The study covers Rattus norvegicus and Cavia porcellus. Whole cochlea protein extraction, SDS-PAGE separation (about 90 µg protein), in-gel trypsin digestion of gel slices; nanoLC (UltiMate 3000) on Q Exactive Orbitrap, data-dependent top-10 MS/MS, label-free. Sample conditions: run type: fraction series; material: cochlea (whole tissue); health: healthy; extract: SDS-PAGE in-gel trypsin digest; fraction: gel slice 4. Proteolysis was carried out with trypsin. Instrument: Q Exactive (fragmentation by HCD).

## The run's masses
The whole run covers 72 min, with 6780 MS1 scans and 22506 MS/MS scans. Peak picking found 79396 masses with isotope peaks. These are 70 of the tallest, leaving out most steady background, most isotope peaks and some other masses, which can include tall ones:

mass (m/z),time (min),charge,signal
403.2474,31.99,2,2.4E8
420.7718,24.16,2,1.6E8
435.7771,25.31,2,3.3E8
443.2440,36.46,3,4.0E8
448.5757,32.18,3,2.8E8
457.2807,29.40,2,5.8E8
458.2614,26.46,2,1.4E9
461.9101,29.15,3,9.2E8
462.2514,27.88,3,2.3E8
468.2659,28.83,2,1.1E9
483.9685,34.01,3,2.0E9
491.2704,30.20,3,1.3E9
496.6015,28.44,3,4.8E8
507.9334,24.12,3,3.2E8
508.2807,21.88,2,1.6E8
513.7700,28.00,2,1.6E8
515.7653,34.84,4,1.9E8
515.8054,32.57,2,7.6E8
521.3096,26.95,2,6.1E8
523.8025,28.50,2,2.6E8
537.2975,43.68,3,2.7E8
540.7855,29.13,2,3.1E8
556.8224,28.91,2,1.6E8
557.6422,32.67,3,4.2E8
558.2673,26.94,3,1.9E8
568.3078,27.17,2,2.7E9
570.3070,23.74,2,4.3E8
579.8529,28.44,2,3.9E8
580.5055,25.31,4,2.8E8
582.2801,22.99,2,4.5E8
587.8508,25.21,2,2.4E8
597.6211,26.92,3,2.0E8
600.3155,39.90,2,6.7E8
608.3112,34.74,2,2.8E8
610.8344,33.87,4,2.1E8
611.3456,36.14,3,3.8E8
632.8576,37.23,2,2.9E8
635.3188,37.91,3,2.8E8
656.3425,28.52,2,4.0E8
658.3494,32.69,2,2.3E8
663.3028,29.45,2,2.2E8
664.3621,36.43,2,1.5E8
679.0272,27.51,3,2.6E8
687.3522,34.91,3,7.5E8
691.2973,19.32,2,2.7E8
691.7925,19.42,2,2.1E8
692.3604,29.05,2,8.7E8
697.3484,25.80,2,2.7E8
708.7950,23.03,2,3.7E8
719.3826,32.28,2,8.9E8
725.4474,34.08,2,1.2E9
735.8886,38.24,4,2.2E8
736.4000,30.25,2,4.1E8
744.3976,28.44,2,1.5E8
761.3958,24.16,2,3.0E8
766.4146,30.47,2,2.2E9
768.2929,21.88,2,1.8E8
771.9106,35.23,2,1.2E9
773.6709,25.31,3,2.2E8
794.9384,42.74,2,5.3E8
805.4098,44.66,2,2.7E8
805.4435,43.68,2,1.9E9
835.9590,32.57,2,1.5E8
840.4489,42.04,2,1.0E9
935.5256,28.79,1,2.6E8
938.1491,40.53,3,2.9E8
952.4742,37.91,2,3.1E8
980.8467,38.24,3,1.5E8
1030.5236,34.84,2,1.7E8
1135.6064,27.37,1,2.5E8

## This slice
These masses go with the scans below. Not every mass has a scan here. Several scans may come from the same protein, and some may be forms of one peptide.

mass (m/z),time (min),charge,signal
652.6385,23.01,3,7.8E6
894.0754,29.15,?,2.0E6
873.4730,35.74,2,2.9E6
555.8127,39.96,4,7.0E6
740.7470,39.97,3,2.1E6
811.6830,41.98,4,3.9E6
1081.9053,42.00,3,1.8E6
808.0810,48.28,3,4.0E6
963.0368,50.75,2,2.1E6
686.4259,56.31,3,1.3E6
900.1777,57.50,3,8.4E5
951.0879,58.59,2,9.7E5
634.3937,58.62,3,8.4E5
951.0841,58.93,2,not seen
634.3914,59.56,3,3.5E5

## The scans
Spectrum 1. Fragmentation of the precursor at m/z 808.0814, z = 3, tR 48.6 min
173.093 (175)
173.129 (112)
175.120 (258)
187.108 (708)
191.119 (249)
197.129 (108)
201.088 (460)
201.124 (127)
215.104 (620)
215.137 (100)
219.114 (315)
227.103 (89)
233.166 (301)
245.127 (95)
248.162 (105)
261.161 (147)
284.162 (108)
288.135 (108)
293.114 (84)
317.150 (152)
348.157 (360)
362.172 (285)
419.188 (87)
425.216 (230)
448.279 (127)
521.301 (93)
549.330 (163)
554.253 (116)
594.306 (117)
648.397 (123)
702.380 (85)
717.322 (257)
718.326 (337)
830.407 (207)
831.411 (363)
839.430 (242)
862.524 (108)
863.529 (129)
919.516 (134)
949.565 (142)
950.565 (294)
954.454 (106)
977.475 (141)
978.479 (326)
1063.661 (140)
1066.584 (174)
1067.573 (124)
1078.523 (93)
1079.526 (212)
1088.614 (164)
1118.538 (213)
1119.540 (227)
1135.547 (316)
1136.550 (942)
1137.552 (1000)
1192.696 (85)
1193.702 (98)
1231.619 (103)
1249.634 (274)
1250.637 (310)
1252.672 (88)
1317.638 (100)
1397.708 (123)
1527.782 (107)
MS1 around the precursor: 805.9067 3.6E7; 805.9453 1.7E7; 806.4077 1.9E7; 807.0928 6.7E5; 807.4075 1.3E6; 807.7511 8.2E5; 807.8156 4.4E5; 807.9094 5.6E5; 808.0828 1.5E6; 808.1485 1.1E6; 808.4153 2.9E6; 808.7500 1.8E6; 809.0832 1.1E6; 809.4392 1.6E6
Peptide: GPFPPVWNPISYLDHNNLWR - 0.90
Interpreted peaks:
173.093 (175) (?)
173.129 (112) (?)
175.120 (258) (y(1))
187.108 (708) (?)
191.119 (249) (?)
197.129 (108) (?)
201.088 (460) (?)
201.124 (127) (?)
215.104 (620) (?)
215.137 (100) (?)
219.114 (315) (?)
227.103 (89) (?)
233.166 (301) (?)
245.127 (95) (?)
248.162 (105) (?)
261.161 (147) (?)
284.162 (108) (?)
288.135 (108) (?)
293.114 (84) (?)
317.150 (152) (?)
348.157 (360) (?)
362.172 (285) (?)
419.188 (87) (?)
425.216 (230) (?)
448.279 (127) (?)
521.301 (93) (?)
549.330 (163) (?)
554.253 (116) (?)
594.306 (117) (?)
648.397 (123) (?)
702.380 (85) (y(5))
717.322 (257) (?)
718.326 (337) (?)
830.407 (207) (?)
831.411 (363) (?)
839.430 (242) (y(6))
862.524 (108) (?)
863.529 (129) (?)
919.516 (134) (?)
949.565 (142) (?)
950.565 (294) (?)
954.454 (106) (y(7))
977.475 (141) (?)
978.479 (326) (?)
1063.661 (140) (?)
1066.584 (174) (?)
1067.573 (124) (?)
1078.523 (93) (?)
1079.526 (212) (?)
1088.614 (164) (?)
1118.538 (213) (?)
1119.540 (227) (?)
1135.547 (316) (?)
1136.550 (942) (?)
1137.552 (1000) (?)
1192.696 (85) (?)
1193.702 (98) (?)
1231.619 (103) (?)
1249.634 (274) (?)
1250.637 (310) (?)
1252.672 (88) (?)
1317.638 (100) (y(10))
1397.708 (123) (?)
1527.782 (107) (y(12))

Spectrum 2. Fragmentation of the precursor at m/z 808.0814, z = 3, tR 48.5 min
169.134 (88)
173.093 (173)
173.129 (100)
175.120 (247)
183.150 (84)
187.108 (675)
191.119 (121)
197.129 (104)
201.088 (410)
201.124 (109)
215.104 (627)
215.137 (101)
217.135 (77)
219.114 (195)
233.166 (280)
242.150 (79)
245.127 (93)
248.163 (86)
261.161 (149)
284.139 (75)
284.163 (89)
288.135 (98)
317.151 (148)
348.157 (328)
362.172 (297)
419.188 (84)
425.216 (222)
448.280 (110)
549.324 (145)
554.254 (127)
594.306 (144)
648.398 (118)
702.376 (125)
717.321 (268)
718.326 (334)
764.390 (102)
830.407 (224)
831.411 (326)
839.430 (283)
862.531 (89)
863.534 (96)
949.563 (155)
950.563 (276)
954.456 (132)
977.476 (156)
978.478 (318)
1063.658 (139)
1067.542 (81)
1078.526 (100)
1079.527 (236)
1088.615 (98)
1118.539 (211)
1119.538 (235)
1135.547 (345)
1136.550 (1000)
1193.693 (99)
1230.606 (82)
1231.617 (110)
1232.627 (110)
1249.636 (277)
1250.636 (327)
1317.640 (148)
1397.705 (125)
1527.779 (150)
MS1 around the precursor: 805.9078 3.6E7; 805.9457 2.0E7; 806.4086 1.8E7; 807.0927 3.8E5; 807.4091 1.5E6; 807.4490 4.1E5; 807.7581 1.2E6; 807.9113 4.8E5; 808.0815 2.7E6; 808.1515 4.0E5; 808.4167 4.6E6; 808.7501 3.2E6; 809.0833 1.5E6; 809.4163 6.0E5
Same precursor as scan 1 and at about the same time. The peaks in common include that scan's y(1), y(5), y(6), y(7), y(10) and y(12).
Peptide: GPFPPVWNPISYLDHNNLWR - 0.90
Interpreted peaks:
169.134 (88) (?)
173.093 (173) (?)
173.129 (100) (?)
175.120 (247) (y(1))
183.150 (84) (?)
187.108 (675) (?)
191.119 (121) (?)
197.129 (104) (?)
201.088 (410) (?)
201.124 (109) (?)
215.104 (627) (?)
215.137 (101) (?)
217.135 (77) (?)
219.114 (195) (?)
233.166 (280) (?)
242.150 (79) (?)
245.127 (93) (?)
248.163 (86) (?)
261.161 (149) (?)
284.139 (75) (b(3)-H2O)
284.163 (89) (?)
288.135 (98) (?)
317.151 (148) (?)
348.157 (328) (?)
362.172 (297) (?)
419.188 (84) (?)
425.216 (222) (?)
448.280 (110) (?)
549.324 (145) (?)
554.254 (127) (?)
594.306 (144) (?)
648.398 (118) (?)
702.376 (125) (y(5))
717.321 (268) (?)
718.326 (334) (?)
764.390 (102) (y(12)(2+))
830.407 (224) (?)
831.411 (326) (?)
839.430 (283) (y(6))
862.531 (89) (?)
863.534 (96) (?)
949.563 (155) (?)
950.563 (276) (?)
954.456 (132) (y(7))
977.476 (156) (?)
978.478 (318) (?)
1063.658 (139) (?)
1067.542 (81) (y(8))
1078.526 (100) (?)
1079.527 (236) (?)
1088.615 (98) (?)
1118.539 (211) (?)
1119.538 (235) (?)
1135.547 (345) (?)
1136.550 (1000) (?)
1193.693 (99) (?)
1230.606 (82) (y(9))
1231.617 (110) (y(9) iso1)
1232.627 (110) (y(9) iso2)
1249.636 (277) (?)
1250.636 (327) (?)
1317.640 (148) (y(10))
1397.705 (125) (?)
1527.779 (150) (y(12))

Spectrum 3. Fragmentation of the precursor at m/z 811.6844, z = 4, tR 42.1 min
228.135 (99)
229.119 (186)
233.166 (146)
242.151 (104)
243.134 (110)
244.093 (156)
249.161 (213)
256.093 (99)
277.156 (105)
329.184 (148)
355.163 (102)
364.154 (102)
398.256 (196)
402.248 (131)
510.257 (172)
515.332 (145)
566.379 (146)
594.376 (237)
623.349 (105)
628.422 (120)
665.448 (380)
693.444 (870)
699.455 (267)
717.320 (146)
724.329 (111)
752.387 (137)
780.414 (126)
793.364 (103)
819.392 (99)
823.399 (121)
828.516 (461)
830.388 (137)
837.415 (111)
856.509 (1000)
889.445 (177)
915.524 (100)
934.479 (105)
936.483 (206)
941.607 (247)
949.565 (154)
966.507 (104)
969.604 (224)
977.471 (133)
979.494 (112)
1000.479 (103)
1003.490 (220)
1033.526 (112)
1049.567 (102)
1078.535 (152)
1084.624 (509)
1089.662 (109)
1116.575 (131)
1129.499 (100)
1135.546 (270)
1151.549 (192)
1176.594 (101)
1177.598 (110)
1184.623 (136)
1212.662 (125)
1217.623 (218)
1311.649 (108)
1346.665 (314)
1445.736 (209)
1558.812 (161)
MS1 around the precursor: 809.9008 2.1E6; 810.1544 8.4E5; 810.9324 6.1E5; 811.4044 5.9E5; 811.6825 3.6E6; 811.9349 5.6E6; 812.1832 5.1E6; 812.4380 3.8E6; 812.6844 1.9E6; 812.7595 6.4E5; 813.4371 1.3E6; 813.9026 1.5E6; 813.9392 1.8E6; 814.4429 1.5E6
Peptide: LQRPVVYIDQTGESVLVETLNHEIYEAK - 0.99
Interpreted peaks:
228.135 (99) (int. LN)
229.119 (186) (int. ID)
233.166 (146) (?)
242.151 (104) (b(2))
243.134 (110) (int. EI)
244.093 (156) (int. DQ)
249.161 (213) (int. YI-CO)
256.093 (99) (?)
277.156 (105) (int. YI)
329.184 (148) (y(3)-H2O)
355.163 (102) (?)
364.154 (102) (int. YEA)
398.256 (196) (b(3))
402.248 (131) (?)
510.257 (172) (y(4))
515.332 (145) (?)
566.379 (146) (a(5))
594.376 (237) (b(5))
623.349 (105) (y(5))
628.422 (120) (?)
665.448 (380) (a(6))
693.444 (870) (b(6))
699.455 (267) (?)
717.320 (146) (?)
724.329 (111) (?)
752.387 (137) (y(6))
780.414 (126) (?)
793.364 (103) (?)
819.392 (99) (?)
823.399 (121) (?)
828.516 (461) (a(7))
830.388 (137) (?)
837.415 (111) (?)
856.509 (1000) (b(7))
889.445 (177) (y(7))
915.524 (100) (?)
934.479 (105) (?)
936.483 (206) (?)
941.607 (247) (?)
949.565 (154) (?)
966.507 (104) (b(25)(3+))
969.604 (224) (?)
977.471 (133) (?)
979.494 (112) (?)
1000.479 (103) (?)
1003.490 (220) (y(8))
1033.526 (112) (?)
1049.567 (102) (?)
1078.535 (152) (?)
1084.624 (509) (b(9))
1089.662 (109) (?)
1116.575 (131) (y(9))
1129.499 (100) (?)
1135.546 (270) (?)
1151.549 (192) (?)
1176.594 (101) (?)
1177.598 (110) (?)
1184.623 (136) (?)
1212.662 (125) (?)
1217.623 (218) (y(10))
1311.649 (108) (?)
1346.665 (314) (y(11))
1445.736 (209) (y(12))
1558.812 (161) (y(13))

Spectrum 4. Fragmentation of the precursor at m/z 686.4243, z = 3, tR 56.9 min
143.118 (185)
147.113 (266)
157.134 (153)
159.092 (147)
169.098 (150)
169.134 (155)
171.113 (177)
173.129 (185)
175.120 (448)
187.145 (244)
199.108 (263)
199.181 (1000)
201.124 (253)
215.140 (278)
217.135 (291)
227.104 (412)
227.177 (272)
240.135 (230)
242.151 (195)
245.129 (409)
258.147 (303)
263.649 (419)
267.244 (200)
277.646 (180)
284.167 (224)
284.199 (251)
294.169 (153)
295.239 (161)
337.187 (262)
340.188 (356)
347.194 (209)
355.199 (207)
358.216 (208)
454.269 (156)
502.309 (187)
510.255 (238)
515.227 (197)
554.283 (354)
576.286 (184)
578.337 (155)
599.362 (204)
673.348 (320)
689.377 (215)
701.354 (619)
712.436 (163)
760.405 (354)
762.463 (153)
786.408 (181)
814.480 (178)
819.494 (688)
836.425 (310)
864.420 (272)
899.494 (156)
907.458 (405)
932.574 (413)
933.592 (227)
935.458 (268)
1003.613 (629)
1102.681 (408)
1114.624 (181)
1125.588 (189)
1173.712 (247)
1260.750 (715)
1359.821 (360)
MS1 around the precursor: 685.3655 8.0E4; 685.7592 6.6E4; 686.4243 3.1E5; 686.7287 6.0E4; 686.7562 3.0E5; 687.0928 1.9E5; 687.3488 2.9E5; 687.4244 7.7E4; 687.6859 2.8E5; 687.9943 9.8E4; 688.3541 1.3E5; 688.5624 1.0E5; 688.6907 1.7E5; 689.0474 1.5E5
Peptide: LIGLTTVVSAVALGFLAQKR - 0.99
Interpreted peaks:
143.118 (185) (?)
147.113 (266) (?)
157.134 (153) (?)
159.092 (147) (?)
169.098 (150) (?)
169.134 (155) (?)
171.113 (177) (?)
173.129 (185) (?)
175.120 (448) (y(1))
187.145 (244) (?)
199.108 (263) (?)
199.181 (1000) (a(2))
201.124 (253) (?)
215.140 (278) (?)
217.135 (291) (?)
227.104 (412) (?)
227.177 (272) (b(2))
240.135 (230) (int. VSA-H2O)
242.151 (195) (int. AVA)
245.129 (409) (?)
258.147 (303) (int. VSA)
263.649 (419) (?)
267.244 (200) (?)
277.646 (180) (?)
284.167 (224) (?)
284.199 (251) (b(3))
294.169 (153) (?)
295.239 (161) (?)
337.187 (262) (?)
340.188 (356) (?)
347.194 (209) (?)
355.199 (207) (?)
358.216 (208) (?)
454.269 (156) (?)
502.309 (187) (y(4))
510.255 (238) (?)
515.227 (197) (?)
554.283 (354) (?)
576.286 (184) (?)
578.337 (155) (?)
599.362 (204) (?)
673.348 (320) (?)
689.377 (215) (?)
701.354 (619) (?)
712.436 (163) (?)
760.405 (354) (?)
762.463 (153) (y(6))
786.408 (181) (?)
814.480 (178) (?)
819.494 (688) (y(7))
836.425 (310) (?)
864.420 (272) (?)
899.494 (156) (?)
907.458 (405) (?)
932.574 (413) (y(8))
933.592 (227) (?)
935.458 (268) (?)
1003.613 (629) (y(9))
1102.681 (408) (y(10))
1114.624 (181) (?)
1125.588 (189) (?)
1173.712 (247) (y(11))
1260.750 (715) (y(12))
1359.821 (360) (y(13))
Apparently also in the isolation window: RHPYFYAPELLYYAEK, charge 3, m/z 687.35; its peaks: y(1) 147.11, b(2) 294.17, y(3) 347.19, b(4) 554.28, b(5) 701.35, y(6) 786.41, b(6) 864.42, y(7) 899.49, b(7) 935.46, y(9) 1125.59

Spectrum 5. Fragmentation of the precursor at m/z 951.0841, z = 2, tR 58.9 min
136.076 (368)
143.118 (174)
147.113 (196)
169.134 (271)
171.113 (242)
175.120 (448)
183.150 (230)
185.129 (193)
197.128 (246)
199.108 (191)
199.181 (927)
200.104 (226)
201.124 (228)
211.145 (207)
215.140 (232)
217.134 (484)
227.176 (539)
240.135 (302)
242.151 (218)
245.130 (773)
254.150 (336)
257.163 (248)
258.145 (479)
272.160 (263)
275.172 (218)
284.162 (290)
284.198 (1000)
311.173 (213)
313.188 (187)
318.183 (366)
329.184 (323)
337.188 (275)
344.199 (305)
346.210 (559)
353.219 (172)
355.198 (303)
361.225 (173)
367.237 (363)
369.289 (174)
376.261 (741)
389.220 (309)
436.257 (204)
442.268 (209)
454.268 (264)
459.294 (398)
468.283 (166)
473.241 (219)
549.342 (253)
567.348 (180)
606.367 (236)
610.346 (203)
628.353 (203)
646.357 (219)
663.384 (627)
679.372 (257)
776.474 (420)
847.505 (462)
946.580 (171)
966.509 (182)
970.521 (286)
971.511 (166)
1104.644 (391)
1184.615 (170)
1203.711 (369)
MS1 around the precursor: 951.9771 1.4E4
Relative to scan 4, this peptide measures about 156.10 Da lighter. The peaks in common include scan 4's b(2) and b(3). Shifted by that mass: scan 4's y(4) to 346.21 (y(3) here), y(6) to 606.37 (y(5) here), y(7) to 663.38 (y(6) here), y(8) to 776.47 (y(7) here), y(9) to 847.51 (y(8) here).
Peptide: LIGLTTVVSAVALGFLAQK - 0.99
Interpreted peaks:
136.076 (368) (?)
143.118 (174) (?)
147.113 (196) (y(1))
169.134 (271) (?)
171.113 (242) (?)
175.120 (448) (?)
183.150 (230) (?)
185.129 (193) (?)
197.128 (246) (?)
199.108 (191) (?)
199.181 (927) (a(2))
200.104 (226) (?)
201.124 (228) (?)
211.145 (207) (?)
215.140 (232) (?)
217.134 (484) (?)
227.176 (539) (b(2))
240.135 (302) (?)
242.151 (218) (int. AVA)
245.130 (773) (?)
254.150 (336) (int. GLT-H2O)
257.163 (248) (y(2)-H2O)
258.145 (479) (y(2)-NH3)
272.160 (263) (int. GLT)
275.172 (218) (y(2))
284.162 (290) (?)
284.198 (1000) (b(3))
311.173 (213) (?)
313.188 (187) (int. LAQ)
318.183 (366) (int. LGF)
329.184 (323) (y(3)-NH3)
337.188 (275) (?)
344.199 (305) (?)
346.210 (559) (y(3))
353.219 (172) (?)
355.198 (303) (?)
361.225 (173) (?)
367.237 (363) (?)
369.289 (174) (?)
376.261 (741) (?)
389.220 (309) (int. ALGF)
436.257 (204) (?)
442.268 (209) (y(4)-NH3)
454.268 (264) (?)
459.294 (398) (y(4))
468.283 (166) (?)
473.241 (219) (?)
549.342 (253) (?)
567.348 (180) (?)
606.367 (236) (y(5))
610.346 (203) (?)
628.353 (203) (?)
646.357 (219) (y(6)-NH3)
663.384 (627) (y(6))
679.372 (257) (?)
776.474 (420) (y(7))
847.505 (462) (y(8))
946.580 (171) (y(9))
966.509 (182) (?)
970.521 (286) (?)
971.511 (166) (?)
1104.644 (391) (y(11))
1184.615 (170) (?)
1203.711 (369) (y(12))

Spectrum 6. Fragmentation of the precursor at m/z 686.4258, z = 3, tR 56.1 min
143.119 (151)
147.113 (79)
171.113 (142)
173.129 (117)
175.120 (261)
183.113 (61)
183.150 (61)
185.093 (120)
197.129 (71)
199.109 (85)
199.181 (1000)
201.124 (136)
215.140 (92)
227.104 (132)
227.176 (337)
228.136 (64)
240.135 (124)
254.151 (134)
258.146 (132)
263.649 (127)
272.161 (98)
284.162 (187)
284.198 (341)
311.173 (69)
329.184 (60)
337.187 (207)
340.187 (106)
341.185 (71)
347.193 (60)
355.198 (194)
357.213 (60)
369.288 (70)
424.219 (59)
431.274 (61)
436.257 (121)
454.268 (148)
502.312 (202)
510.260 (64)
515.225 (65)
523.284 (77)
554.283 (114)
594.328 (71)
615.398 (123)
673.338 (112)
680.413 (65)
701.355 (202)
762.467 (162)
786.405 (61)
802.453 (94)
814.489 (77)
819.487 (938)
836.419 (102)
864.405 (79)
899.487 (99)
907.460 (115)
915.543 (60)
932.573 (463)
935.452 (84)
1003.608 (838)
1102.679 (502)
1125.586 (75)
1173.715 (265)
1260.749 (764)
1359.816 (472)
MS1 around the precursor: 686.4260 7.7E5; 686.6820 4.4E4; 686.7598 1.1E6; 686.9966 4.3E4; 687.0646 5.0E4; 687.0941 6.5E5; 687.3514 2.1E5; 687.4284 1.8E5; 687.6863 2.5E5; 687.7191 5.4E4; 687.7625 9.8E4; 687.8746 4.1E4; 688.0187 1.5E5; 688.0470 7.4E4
Same precursor as scan 4. Recurring here: that scan's y(6), y(7), y(8), y(9), y(10), y(11), y(12) and y(13).
Peptide: LIGLTTVVSAVALGFLAQKR - 0.99
Interpreted peaks:
143.119 (151) (int. IG-CO)
147.113 (79) (?)
171.113 (142) (int. IG)
173.129 (117) (int. TV-CO)
175.120 (261) (y(1))
183.113 (61) (int. TV-H2O)
183.150 (61) (?)
185.093 (120) (?)
197.129 (71) (int. LT-H2O)
199.109 (85) (?)
199.181 (1000) (a(2))
201.124 (136) (int. TV)
215.140 (92) (int. LT)
227.104 (132) (?)
227.176 (337) (b(2))
228.136 (64) (?)
240.135 (124) (int. VSA-H2O)
254.151 (134) (int. GLT-H2O)
258.146 (132) (int. VSA)
263.649 (127) (?)
272.161 (98) (int. GLT)
284.162 (187) (?)
284.198 (341) (b(3))
311.173 (69) (?)
329.184 (60) (int. SAVA)
337.187 (207) (?)
340.187 (106) (?)
341.185 (71) (?)
347.193 (60) (?)
355.198 (194) (?)
357.213 (60) (int. VVSA)
369.288 (70) (?)
424.219 (59) (?)
431.274 (61) (y(3))
436.257 (121) (?)
454.268 (148) (?)
502.312 (202) (y(4))
510.260 (64) (?)
515.225 (65) (?)
523.284 (77) (?)
554.283 (114) (?)
594.328 (71) (?)
615.398 (123) (y(5))
673.338 (112) (?)
680.413 (65) (y(13)(2+))
701.355 (202) (?)
762.467 (162) (y(6))
786.405 (61) (?)
802.453 (94) (y(7)-NH3)
814.489 (77) (?)
819.487 (938) (y(7))
836.419 (102) (?)
864.405 (79) (?)
899.487 (99) (?)
907.460 (115) (?)
915.543 (60) (y(8)-NH3)
932.573 (463) (y(8))
935.452 (84) (?)
1003.608 (838) (y(9))
1102.679 (502) (y(10))
1125.586 (75) (?)
1173.715 (265) (y(11))
1260.749 (764) (y(12))
1359.816 (472) (y(13))
Apparently also in the isolation window: RHPYFYAPELLYYAEK, charge 3, m/z 687.36; its peaks: y(1) 147.11, y(3) 347.19, y(4) 510.26, b(4) 554.28, b(5) 701.36, y(6) 786.41, y(7) 899.49, b(7) 935.45, y(9) 1125.59

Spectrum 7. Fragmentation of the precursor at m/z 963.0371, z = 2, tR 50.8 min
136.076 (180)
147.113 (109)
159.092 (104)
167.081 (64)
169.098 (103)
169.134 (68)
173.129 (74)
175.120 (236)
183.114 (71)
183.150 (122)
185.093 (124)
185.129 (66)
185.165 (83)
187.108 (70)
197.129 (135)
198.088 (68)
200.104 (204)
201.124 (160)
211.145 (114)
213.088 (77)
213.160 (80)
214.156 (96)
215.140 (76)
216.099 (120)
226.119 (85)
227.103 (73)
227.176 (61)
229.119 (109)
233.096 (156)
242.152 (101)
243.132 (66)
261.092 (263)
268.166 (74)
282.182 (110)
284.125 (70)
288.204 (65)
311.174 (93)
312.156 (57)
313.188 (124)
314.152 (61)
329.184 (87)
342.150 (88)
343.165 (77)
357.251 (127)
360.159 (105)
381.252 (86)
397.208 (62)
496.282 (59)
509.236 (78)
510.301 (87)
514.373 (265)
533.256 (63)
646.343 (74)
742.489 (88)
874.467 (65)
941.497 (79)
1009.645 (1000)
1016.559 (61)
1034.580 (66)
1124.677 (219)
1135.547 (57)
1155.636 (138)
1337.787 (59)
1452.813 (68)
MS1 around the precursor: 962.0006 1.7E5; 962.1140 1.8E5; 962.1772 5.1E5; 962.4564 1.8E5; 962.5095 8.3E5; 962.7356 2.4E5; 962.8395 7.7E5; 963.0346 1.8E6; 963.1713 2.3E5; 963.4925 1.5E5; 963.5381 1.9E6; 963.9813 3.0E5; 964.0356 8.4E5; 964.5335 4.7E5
Peptide: EMVLDNVDPAVLDLILR - 0.99
Interpreted peaks:
136.076 (180) (?)
147.113 (109) (?)
159.092 (104) (?)
167.081 (64) (?)
169.098 (103) (?)
169.134 (68) (?)
173.129 (74) (?)
175.120 (236) (y(1))
183.114 (71) (?)
183.150 (122) (?)
185.093 (124) (?)
185.129 (66) (?)
185.165 (83) (?)
187.108 (70) (?)
197.129 (135) (?)
198.088 (68) (?)
200.104 (204) (?)
201.124 (160) (?)
211.145 (114) (?)
213.088 (77) (?)
213.160 (80) (?)
214.156 (96) (?)
215.140 (76) (?)
216.099 (120) (?)
226.119 (85) (?)
227.103 (73) (?)
227.176 (61) (?)
229.119 (109) (?)
233.096 (156) (a(2))
242.152 (101) (?)
243.132 (66) (?)
261.092 (263) (b(2))
268.166 (74) (int. PAV)
282.182 (110) (?)
284.125 (70) (int. DPA)
288.204 (65) (y(2))
311.174 (93) (?)
312.156 (57) (int. VDP)
313.188 (124) (?)
314.152 (61) (?)
329.184 (87) (?)
342.150 (88) (b(3)-H2O)
343.165 (77) (int. LDN)
357.251 (127) (?)
360.159 (105) (b(3))
381.252 (86) (int. PAVL)
397.208 (62) (?)
496.282 (59) (int. PAVLD)
509.236 (78) (?)
510.301 (87) (?)
514.373 (265) (y(4))
533.256 (63) (?)
646.343 (74) (?)
742.489 (88) (y(6))
874.467 (65) (?)
941.497 (79) (?)
1009.645 (1000) (y(9))
1016.559 (61) (?)
1034.580 (66) (?)
1124.677 (219) (y(10))
1135.547 (57) (?)
1155.636 (138) (?)
1337.787 (59) (y(12))
1452.813 (68) (y(13))
Apparently also in the isolation window: QLSQSLLPAIVELAEDAK, charge 2, m/z 963.04; its peaks: y(1) 147.11, b(2) 242.15, b(3) 329.18, y(5) 533.26, y(6) 646.34, y(11) 1155.64

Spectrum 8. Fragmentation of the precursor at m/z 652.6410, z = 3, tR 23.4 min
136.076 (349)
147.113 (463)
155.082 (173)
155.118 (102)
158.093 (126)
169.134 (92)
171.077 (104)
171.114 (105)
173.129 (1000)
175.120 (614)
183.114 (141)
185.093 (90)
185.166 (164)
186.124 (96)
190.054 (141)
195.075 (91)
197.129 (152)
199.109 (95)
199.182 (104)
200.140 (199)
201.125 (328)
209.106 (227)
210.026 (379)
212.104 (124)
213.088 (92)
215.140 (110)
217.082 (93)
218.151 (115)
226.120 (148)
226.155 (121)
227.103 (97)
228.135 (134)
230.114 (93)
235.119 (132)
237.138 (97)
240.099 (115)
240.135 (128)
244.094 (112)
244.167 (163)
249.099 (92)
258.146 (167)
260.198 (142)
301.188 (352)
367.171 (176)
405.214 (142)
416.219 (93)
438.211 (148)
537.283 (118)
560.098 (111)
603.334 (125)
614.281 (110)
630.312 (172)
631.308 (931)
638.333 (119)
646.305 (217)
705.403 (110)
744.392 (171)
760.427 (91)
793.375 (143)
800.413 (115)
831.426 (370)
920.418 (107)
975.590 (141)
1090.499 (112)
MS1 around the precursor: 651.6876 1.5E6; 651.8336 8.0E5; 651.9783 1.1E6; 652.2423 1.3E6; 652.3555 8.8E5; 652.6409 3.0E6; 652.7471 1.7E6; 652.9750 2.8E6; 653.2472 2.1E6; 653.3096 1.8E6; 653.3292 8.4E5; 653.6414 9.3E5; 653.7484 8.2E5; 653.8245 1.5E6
Peptide: unknown

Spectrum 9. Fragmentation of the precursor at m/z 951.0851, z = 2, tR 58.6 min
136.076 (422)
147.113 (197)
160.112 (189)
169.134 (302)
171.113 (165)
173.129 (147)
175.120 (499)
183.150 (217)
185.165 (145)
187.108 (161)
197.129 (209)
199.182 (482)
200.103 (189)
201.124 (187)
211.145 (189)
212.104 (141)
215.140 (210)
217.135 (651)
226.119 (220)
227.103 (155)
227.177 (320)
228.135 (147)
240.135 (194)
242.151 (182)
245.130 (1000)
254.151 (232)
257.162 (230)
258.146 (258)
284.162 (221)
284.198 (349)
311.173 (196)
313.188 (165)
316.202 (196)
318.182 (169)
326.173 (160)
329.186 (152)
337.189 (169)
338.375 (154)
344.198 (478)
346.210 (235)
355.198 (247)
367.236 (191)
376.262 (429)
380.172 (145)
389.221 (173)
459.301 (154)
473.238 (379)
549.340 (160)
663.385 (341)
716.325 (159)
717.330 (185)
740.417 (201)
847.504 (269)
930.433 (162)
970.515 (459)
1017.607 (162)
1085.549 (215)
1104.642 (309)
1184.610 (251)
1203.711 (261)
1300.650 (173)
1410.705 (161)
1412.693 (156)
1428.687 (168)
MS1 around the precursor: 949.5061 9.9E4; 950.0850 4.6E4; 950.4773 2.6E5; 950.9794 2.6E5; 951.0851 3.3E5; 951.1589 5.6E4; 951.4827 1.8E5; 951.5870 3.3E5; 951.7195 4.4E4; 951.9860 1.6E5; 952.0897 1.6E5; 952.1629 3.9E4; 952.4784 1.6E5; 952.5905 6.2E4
The same precursor as scan 5 and at about the same time. Shared peaks include scan 5's b(2), b(3), y(1), y(3), y(6), y(8), y(11) and y(12).
Peptide: LIGLTTVVSAVALGFLAQK - 0.99
Interpreted peaks:
136.076 (422) (?)
147.113 (197) (y(1))
160.112 (189) (?)
169.134 (302) (?)
171.113 (165) (?)
173.129 (147) (?)
175.120 (499) (?)
183.150 (217) (?)
185.165 (145) (?)
187.108 (161) (?)
197.129 (209) (?)
199.182 (482) (a(2))
200.103 (189) (?)
201.124 (187) (?)
211.145 (189) (?)
212.104 (141) (?)
215.140 (210) (?)
217.135 (651) (?)
226.119 (220) (?)
227.103 (155) (?)
227.177 (320) (b(2))
228.135 (147) (?)
240.135 (194) (?)
242.151 (182) (int. AVA)
245.130 (1000) (?)
254.151 (232) (?)
257.162 (230) (y(2)-H2O)
258.146 (258) (y(2)-NH3)
284.162 (221) (?)
284.198 (349) (b(3))
311.173 (196) (?)
313.188 (165) (int. LAQ)
316.202 (196) (?)
318.182 (169) (int. LGF)
326.173 (160) (?)
329.186 (152) (y(3)-NH3)
337.189 (169) (?)
338.375 (154) (?)
344.198 (478) (?)
346.210 (235) (y(3))
355.198 (247) (?)
367.236 (191) (?)
376.262 (429) (?)
380.172 (145) (?)
389.221 (173) (int. ALGF)
459.301 (154) (?)
473.238 (379) (?)
549.340 (160) (?)
663.385 (341) (y(6))
716.325 (159) (?)
717.330 (185) (?)
740.417 (201) (?)
847.504 (269) (y(8))
930.433 (162) (?)
970.515 (459) (?)
1017.607 (162) (y(10))
1085.549 (215) (?)
1104.642 (309) (y(11))
1184.610 (251) (?)
1203.711 (261) (y(12))
1300.650 (173) (?)
1410.705 (161) (?)
1412.693 (156) (?)
1428.687 (168) (?)

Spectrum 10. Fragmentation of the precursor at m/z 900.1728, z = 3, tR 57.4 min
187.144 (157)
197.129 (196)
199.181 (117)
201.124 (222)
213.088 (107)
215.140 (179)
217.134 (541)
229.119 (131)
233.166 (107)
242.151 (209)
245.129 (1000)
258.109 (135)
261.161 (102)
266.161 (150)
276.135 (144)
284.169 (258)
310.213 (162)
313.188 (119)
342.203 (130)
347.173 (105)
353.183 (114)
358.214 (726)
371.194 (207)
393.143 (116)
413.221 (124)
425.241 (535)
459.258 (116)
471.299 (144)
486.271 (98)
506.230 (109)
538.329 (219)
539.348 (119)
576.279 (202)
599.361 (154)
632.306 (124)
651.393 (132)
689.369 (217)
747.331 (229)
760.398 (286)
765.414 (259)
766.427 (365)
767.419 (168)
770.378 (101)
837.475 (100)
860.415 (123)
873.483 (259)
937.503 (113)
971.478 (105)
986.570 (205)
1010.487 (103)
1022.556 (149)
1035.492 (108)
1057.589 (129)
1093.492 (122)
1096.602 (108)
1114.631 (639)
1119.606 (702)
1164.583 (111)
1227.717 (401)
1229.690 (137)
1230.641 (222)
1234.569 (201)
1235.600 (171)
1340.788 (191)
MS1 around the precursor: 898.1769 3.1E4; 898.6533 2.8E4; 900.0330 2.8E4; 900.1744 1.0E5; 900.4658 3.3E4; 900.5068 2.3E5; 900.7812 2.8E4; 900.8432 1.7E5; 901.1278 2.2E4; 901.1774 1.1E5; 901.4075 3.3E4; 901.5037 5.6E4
Peptide: not identified

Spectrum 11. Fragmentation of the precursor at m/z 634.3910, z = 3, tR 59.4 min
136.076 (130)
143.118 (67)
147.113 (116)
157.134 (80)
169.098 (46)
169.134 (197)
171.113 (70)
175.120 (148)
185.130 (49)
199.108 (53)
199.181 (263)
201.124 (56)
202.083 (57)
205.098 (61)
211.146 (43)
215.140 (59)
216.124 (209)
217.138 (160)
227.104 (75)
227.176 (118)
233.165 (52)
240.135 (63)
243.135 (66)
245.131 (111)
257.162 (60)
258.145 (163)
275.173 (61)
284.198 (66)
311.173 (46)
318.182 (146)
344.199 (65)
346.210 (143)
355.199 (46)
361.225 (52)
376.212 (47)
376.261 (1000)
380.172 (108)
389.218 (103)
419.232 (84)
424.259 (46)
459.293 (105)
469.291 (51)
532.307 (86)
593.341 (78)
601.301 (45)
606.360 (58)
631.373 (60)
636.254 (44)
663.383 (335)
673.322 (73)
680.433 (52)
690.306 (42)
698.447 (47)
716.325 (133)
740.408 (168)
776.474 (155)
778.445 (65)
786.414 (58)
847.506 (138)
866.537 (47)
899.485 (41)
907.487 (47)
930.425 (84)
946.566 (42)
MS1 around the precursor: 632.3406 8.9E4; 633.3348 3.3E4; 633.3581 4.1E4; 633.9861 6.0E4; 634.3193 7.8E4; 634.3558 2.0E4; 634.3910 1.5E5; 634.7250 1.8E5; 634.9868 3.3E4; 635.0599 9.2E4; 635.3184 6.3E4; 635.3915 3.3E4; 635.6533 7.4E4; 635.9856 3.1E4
The same neutral mass as scan 5, in a different charge state. Shared peaks include that scan's y(2), y(3), y(4), y(5), y(6), y(7), y(8) and y(9).
Peptide: LIGLTTVVSAVALGFLAQK - 0.99
Interpreted peaks:
136.076 (130) (?)
143.118 (67) (?)
147.113 (116) (y(1))
157.134 (80) (?)
169.098 (46) (?)
169.134 (197) (?)
171.113 (70) (?)
175.120 (148) (?)
185.130 (49) (?)
199.108 (53) (?)
199.181 (263) (a(2))
201.124 (56) (?)
202.083 (57) (?)
205.098 (61) (?)
211.146 (43) (?)
215.140 (59) (?)
216.124 (209) (?)
217.138 (160) (?)
227.104 (75) (?)
227.176 (118) (b(2))
233.165 (52) (?)
240.135 (63) (?)
243.135 (66) (?)
245.131 (111) (?)
257.162 (60) (y(2)-H2O)
258.145 (163) (y(2)-NH3)
275.173 (61) (y(2))
284.198 (66) (b(3))
311.173 (46) (?)
318.182 (146) (int. LGF)
344.199 (65) (?)
346.210 (143) (y(3))
355.199 (46) (?)
361.225 (52) (?)
376.212 (47) (?)
376.261 (1000) (?)
380.172 (108) (?)
389.218 (103) (int. ALGF)
419.232 (84) (?)
424.259 (46) (y(8)(2+))
459.293 (105) (y(4))
469.291 (51) (?)
532.307 (86) (?)
593.341 (78) (?)
601.301 (45) (?)
606.360 (58) (y(5))
631.373 (60) (?)
636.254 (44) (?)
663.383 (335) (y(6))
673.322 (73) (?)
680.433 (52) (b(7)-H2O)
690.306 (42) (?)
698.447 (47) (b(7))
716.325 (133) (?)
740.408 (168) (?)
776.474 (155) (y(7))
778.445 (65) (?)
786.414 (58) (?)
847.506 (138) (y(8))
866.537 (47) (b(9)-H2O)
899.485 (41) (?)
907.487 (47) (?)
930.425 (84) (?)
946.566 (42) (y(9))

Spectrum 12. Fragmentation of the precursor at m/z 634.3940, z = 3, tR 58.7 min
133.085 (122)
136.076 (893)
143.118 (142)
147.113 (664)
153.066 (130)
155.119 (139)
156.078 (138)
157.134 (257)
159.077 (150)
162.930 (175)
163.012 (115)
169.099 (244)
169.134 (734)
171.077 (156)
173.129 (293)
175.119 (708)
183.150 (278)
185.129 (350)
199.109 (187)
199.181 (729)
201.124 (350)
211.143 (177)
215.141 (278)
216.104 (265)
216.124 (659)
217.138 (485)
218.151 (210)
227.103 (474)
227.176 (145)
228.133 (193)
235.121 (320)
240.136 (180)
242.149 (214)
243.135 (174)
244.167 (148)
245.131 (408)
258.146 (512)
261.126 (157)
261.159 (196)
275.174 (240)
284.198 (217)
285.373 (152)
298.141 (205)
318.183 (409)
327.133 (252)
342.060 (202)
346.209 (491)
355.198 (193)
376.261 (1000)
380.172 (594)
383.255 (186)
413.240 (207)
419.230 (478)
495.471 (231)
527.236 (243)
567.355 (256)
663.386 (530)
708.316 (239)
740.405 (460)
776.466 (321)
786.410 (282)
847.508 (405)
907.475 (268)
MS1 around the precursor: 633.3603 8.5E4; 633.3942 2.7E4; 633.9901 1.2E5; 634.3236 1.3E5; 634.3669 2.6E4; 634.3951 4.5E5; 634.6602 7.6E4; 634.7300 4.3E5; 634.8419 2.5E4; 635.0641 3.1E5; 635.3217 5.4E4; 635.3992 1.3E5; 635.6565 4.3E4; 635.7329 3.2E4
The same neutral mass as scan 9, at another charge and at about the same time. Recurring here: scan 9's b(2), b(3), y(1), y(3), y(6) and y(8).
Peptide: LIGLTTVVSAVALGFLAQK - 0.90
Interpreted peaks:
133.085 (122) (?)
136.076 (893) (?)
143.118 (142) (?)
147.113 (664) (y(1))
153.066 (130) (?)
155.119 (139) (?)
156.078 (138) (?)
157.134 (257) (?)
159.077 (150) (?)
162.930 (175) (?)
163.012 (115) (?)
169.099 (244) (?)
169.134 (734) (?)
171.077 (156) (?)
173.129 (293) (?)
175.119 (708) (?)
183.150 (278) (?)
185.129 (350) (?)
199.109 (187) (?)
199.181 (729) (a(2))
201.124 (350) (?)
211.143 (177) (?)
215.141 (278) (?)
216.104 (265) (?)
216.124 (659) (?)
217.138 (485) (?)
218.151 (210) (?)
227.103 (474) (?)
227.176 (145) (b(2))
228.133 (193) (?)
235.121 (320) (?)
240.136 (180) (?)
242.149 (214) (int. AVA)
243.135 (174) (?)
244.167 (148) (?)
245.131 (408) (?)
258.146 (512) (y(2)-NH3)
261.126 (157) (?)
261.159 (196) (?)
275.174 (240) (y(2))
284.198 (217) (b(3))
285.373 (152) (?)
298.141 (205) (?)
318.183 (409) (int. LGF)
327.133 (252) (?)
342.060 (202) (?)
346.209 (491) (y(3))
355.198 (193) (?)
376.261 (1000) (?)
380.172 (594) (?)
383.255 (186) (?)
413.240 (207) (?)
419.230 (478) (?)
495.471 (231) (?)
527.236 (243) (?)
567.355 (256) (?)
663.386 (530) (y(6))
708.316 (239) (?)
740.405 (460) (?)
776.466 (321) (y(7))
786.410 (282) (?)
847.508 (405) (y(8))
907.475 (268) (?)

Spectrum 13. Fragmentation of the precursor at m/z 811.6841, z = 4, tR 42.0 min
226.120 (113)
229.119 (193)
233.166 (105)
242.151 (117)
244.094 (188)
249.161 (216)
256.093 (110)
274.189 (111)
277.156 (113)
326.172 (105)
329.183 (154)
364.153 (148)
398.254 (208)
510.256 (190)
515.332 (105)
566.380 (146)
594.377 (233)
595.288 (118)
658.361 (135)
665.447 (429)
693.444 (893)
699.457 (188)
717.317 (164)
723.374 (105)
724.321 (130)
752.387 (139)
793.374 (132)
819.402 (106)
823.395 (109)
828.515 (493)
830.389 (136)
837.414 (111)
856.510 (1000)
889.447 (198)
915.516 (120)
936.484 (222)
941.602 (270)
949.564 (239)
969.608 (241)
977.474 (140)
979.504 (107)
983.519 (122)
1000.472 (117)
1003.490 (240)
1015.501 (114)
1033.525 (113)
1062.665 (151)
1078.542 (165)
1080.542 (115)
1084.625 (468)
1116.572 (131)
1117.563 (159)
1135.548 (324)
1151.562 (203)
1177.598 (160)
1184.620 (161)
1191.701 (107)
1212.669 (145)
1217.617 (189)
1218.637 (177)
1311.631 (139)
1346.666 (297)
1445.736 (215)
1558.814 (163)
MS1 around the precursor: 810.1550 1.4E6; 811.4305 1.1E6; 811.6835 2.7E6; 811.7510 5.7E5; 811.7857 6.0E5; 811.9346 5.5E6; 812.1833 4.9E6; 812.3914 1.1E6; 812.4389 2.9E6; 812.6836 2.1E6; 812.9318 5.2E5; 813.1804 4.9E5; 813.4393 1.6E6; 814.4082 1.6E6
Same precursor as scan 3 and at about the same time. The peaks in common include that scan's y(6), y(7), y(8), y(9), y(10), y(11), y(12) and y(13).
Peptide: LQRPVVYIDQTGESVLVETLNHEIYEAK - 0.99
Interpreted peaks:
226.120 (113) (?)
229.119 (193) (int. ID)
233.166 (105) (?)
242.151 (117) (b(2))
244.094 (188) (int. DQ)
249.161 (216) (int. YI-CO)
256.093 (110) (?)
274.189 (111) (?)
277.156 (113) (int. YI)
326.172 (105) (?)
329.183 (154) (y(3)-H2O)
364.153 (148) (int. YEA)
398.254 (208) (b(3))
510.256 (190) (y(4))
515.332 (105) (?)
566.380 (146) (a(5))
594.377 (233) (b(5))
595.288 (118) (?)
658.361 (135) (?)
665.447 (429) (a(6))
693.444 (893) (b(6))
699.457 (188) (?)
717.317 (164) (?)
723.374 (105) (y(12)(2+))
724.321 (130) (?)
752.387 (139) (y(6))
793.374 (132) (?)
819.402 (106) (?)
823.395 (109) (?)
828.515 (493) (a(7))
830.389 (136) (?)
837.414 (111) (?)
856.510 (1000) (b(7))
889.447 (198) (y(7))
915.516 (120) (?)
936.484 (222) (?)
941.602 (270) (?)
949.564 (239) (?)
969.608 (241) (?)
977.474 (140) (?)
979.504 (107) (?)
983.519 (122) (?)
1000.472 (117) (?)
1003.490 (240) (y(8))
1015.501 (114) (?)
1033.525 (113) (?)
1062.665 (151) (?)
1078.542 (165) (?)
1080.542 (115) (y(19)(2+))
1084.625 (468) (b(9))
1116.572 (131) (y(9))
1117.563 (159) (?)
1135.548 (324) (?)
1151.562 (203) (?)
1177.598 (160) (?)
1184.620 (161) (?)
1191.701 (107) (?)
1212.669 (145) (b(10))
1217.617 (189) (y(10))
1218.637 (177) (?)
1311.631 (139) (?)
1346.666 (297) (y(11))
1445.736 (215) (y(12))
1558.814 (163) (y(13))

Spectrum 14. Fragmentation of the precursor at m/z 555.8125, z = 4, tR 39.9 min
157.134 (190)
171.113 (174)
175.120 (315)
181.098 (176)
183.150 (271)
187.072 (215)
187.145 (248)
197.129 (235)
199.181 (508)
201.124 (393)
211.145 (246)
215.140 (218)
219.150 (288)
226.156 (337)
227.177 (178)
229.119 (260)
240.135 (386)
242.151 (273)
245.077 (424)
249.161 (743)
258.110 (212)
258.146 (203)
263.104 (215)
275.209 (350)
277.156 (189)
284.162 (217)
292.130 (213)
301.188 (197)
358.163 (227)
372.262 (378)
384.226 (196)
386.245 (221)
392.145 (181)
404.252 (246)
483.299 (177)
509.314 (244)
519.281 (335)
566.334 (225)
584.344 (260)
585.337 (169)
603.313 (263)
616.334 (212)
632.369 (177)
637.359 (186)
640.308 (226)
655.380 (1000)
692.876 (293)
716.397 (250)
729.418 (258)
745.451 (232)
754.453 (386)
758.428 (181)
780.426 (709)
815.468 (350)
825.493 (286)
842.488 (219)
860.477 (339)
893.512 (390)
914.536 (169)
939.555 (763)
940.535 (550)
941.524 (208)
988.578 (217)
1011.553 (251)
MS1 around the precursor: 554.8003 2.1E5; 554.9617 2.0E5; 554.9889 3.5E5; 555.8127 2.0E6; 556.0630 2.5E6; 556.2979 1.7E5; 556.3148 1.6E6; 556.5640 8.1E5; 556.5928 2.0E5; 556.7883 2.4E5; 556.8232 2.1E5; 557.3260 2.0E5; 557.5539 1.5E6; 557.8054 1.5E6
Peptide: LYQSTLLQDGLKDLLDEKK - 0.99
Interpreted peaks:
157.134 (190) (?)
171.113 (174) (?)
175.120 (315) (?)
181.098 (176) (?)
183.150 (271) (?)
187.072 (215) (?)
187.145 (248) (?)
197.129 (235) (?)
199.181 (508) (?)
201.124 (393) (?)
211.145 (246) (?)
215.140 (218) (?)
219.150 (288) (?)
226.156 (337) (?)
227.177 (178) (?)
229.119 (260) (?)
240.135 (386) (?)
242.151 (273) (?)
245.077 (424) (?)
249.161 (743) (a(2))
258.110 (212) (?)
258.146 (203) (?)
263.104 (215) (?)
275.209 (350) (y(2))
277.156 (189) (b(2))
284.162 (217) (?)
292.130 (213) (?)
301.188 (197) (?)
358.163 (227) (?)
372.262 (378) (?)
384.226 (196) (?)
386.245 (221) (y(3)-H2O)
392.145 (181) (?)
404.252 (246) (y(3))
483.299 (177) (?)
509.314 (244) (?)
519.281 (335) (y(4))
566.334 (225) (?)
584.344 (260) (?)
585.337 (169) (?)
603.313 (263) (?)
616.334 (212) (?)
632.369 (177) (y(5))
637.359 (186) (y(11)(2+))
640.308 (226) (?)
655.380 (1000) (?)
692.876 (293) (y(12)-NH3(2+))
716.397 (250) (?)
729.418 (258) (?)
745.451 (232) (y(6))
754.453 (386) (?)
758.428 (181) (?)
780.426 (709) (?)
815.468 (350) (?)
825.493 (286) (?)
842.488 (219) (?)
860.477 (339) (y(7))
893.512 (390) (?)
914.536 (169) (?)
939.555 (763) (?)
940.535 (550) (?)
941.524 (208) (?)
988.578 (217) (y(8))
1011.553 (251) (?)

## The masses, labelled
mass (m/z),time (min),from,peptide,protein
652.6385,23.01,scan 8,not assigned,-
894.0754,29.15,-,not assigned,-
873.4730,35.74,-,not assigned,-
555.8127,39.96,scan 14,LYQSTLLQDGLKDLLDEKK,KLHL41
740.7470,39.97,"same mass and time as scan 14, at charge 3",LYQSTLLQDGLKDLLDEKK,KLHL41
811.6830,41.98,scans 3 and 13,LQRPVVYIDQTGESVLVETLNHEIYEAK,MAOB
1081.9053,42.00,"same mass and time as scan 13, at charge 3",LQRPVVYIDQTGESVLVETLNHEIYEAK,MAOB
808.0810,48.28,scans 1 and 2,GPFPPVWNPISYLDHNNLWR,MAOB
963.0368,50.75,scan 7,EMVLDNVDPAVLDLILR,KLHL41
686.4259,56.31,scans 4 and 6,LIGLTTVVSAVALGFLAQKR,MAOB
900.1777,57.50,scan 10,not assigned,-
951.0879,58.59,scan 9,LIGLTTVVSAVALGFLAQK,MAOB
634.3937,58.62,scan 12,LIGLTTVVSAVALGFLAQK,MAOB
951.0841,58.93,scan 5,LIGLTTVVSAVALGFLAQK,MAOB
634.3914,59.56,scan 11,LIGLTTVVSAVALGFLAQK,MAOB

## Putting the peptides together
- Scans 1, 2, 3, 4, 5, 6, 9, 11, 12 and 13: 4 peptides of Amine oxidase (MAOB, H0UV57). These scans cover residues 101-120, 231-258 and 495-514 of its 520 residues.
- Scans 7 and 14: 2 peptides of Kelch-like protein 41 (KLHL41, H0V4D5). These scans cover residues 13-31 and 73-89 of its 606 residues.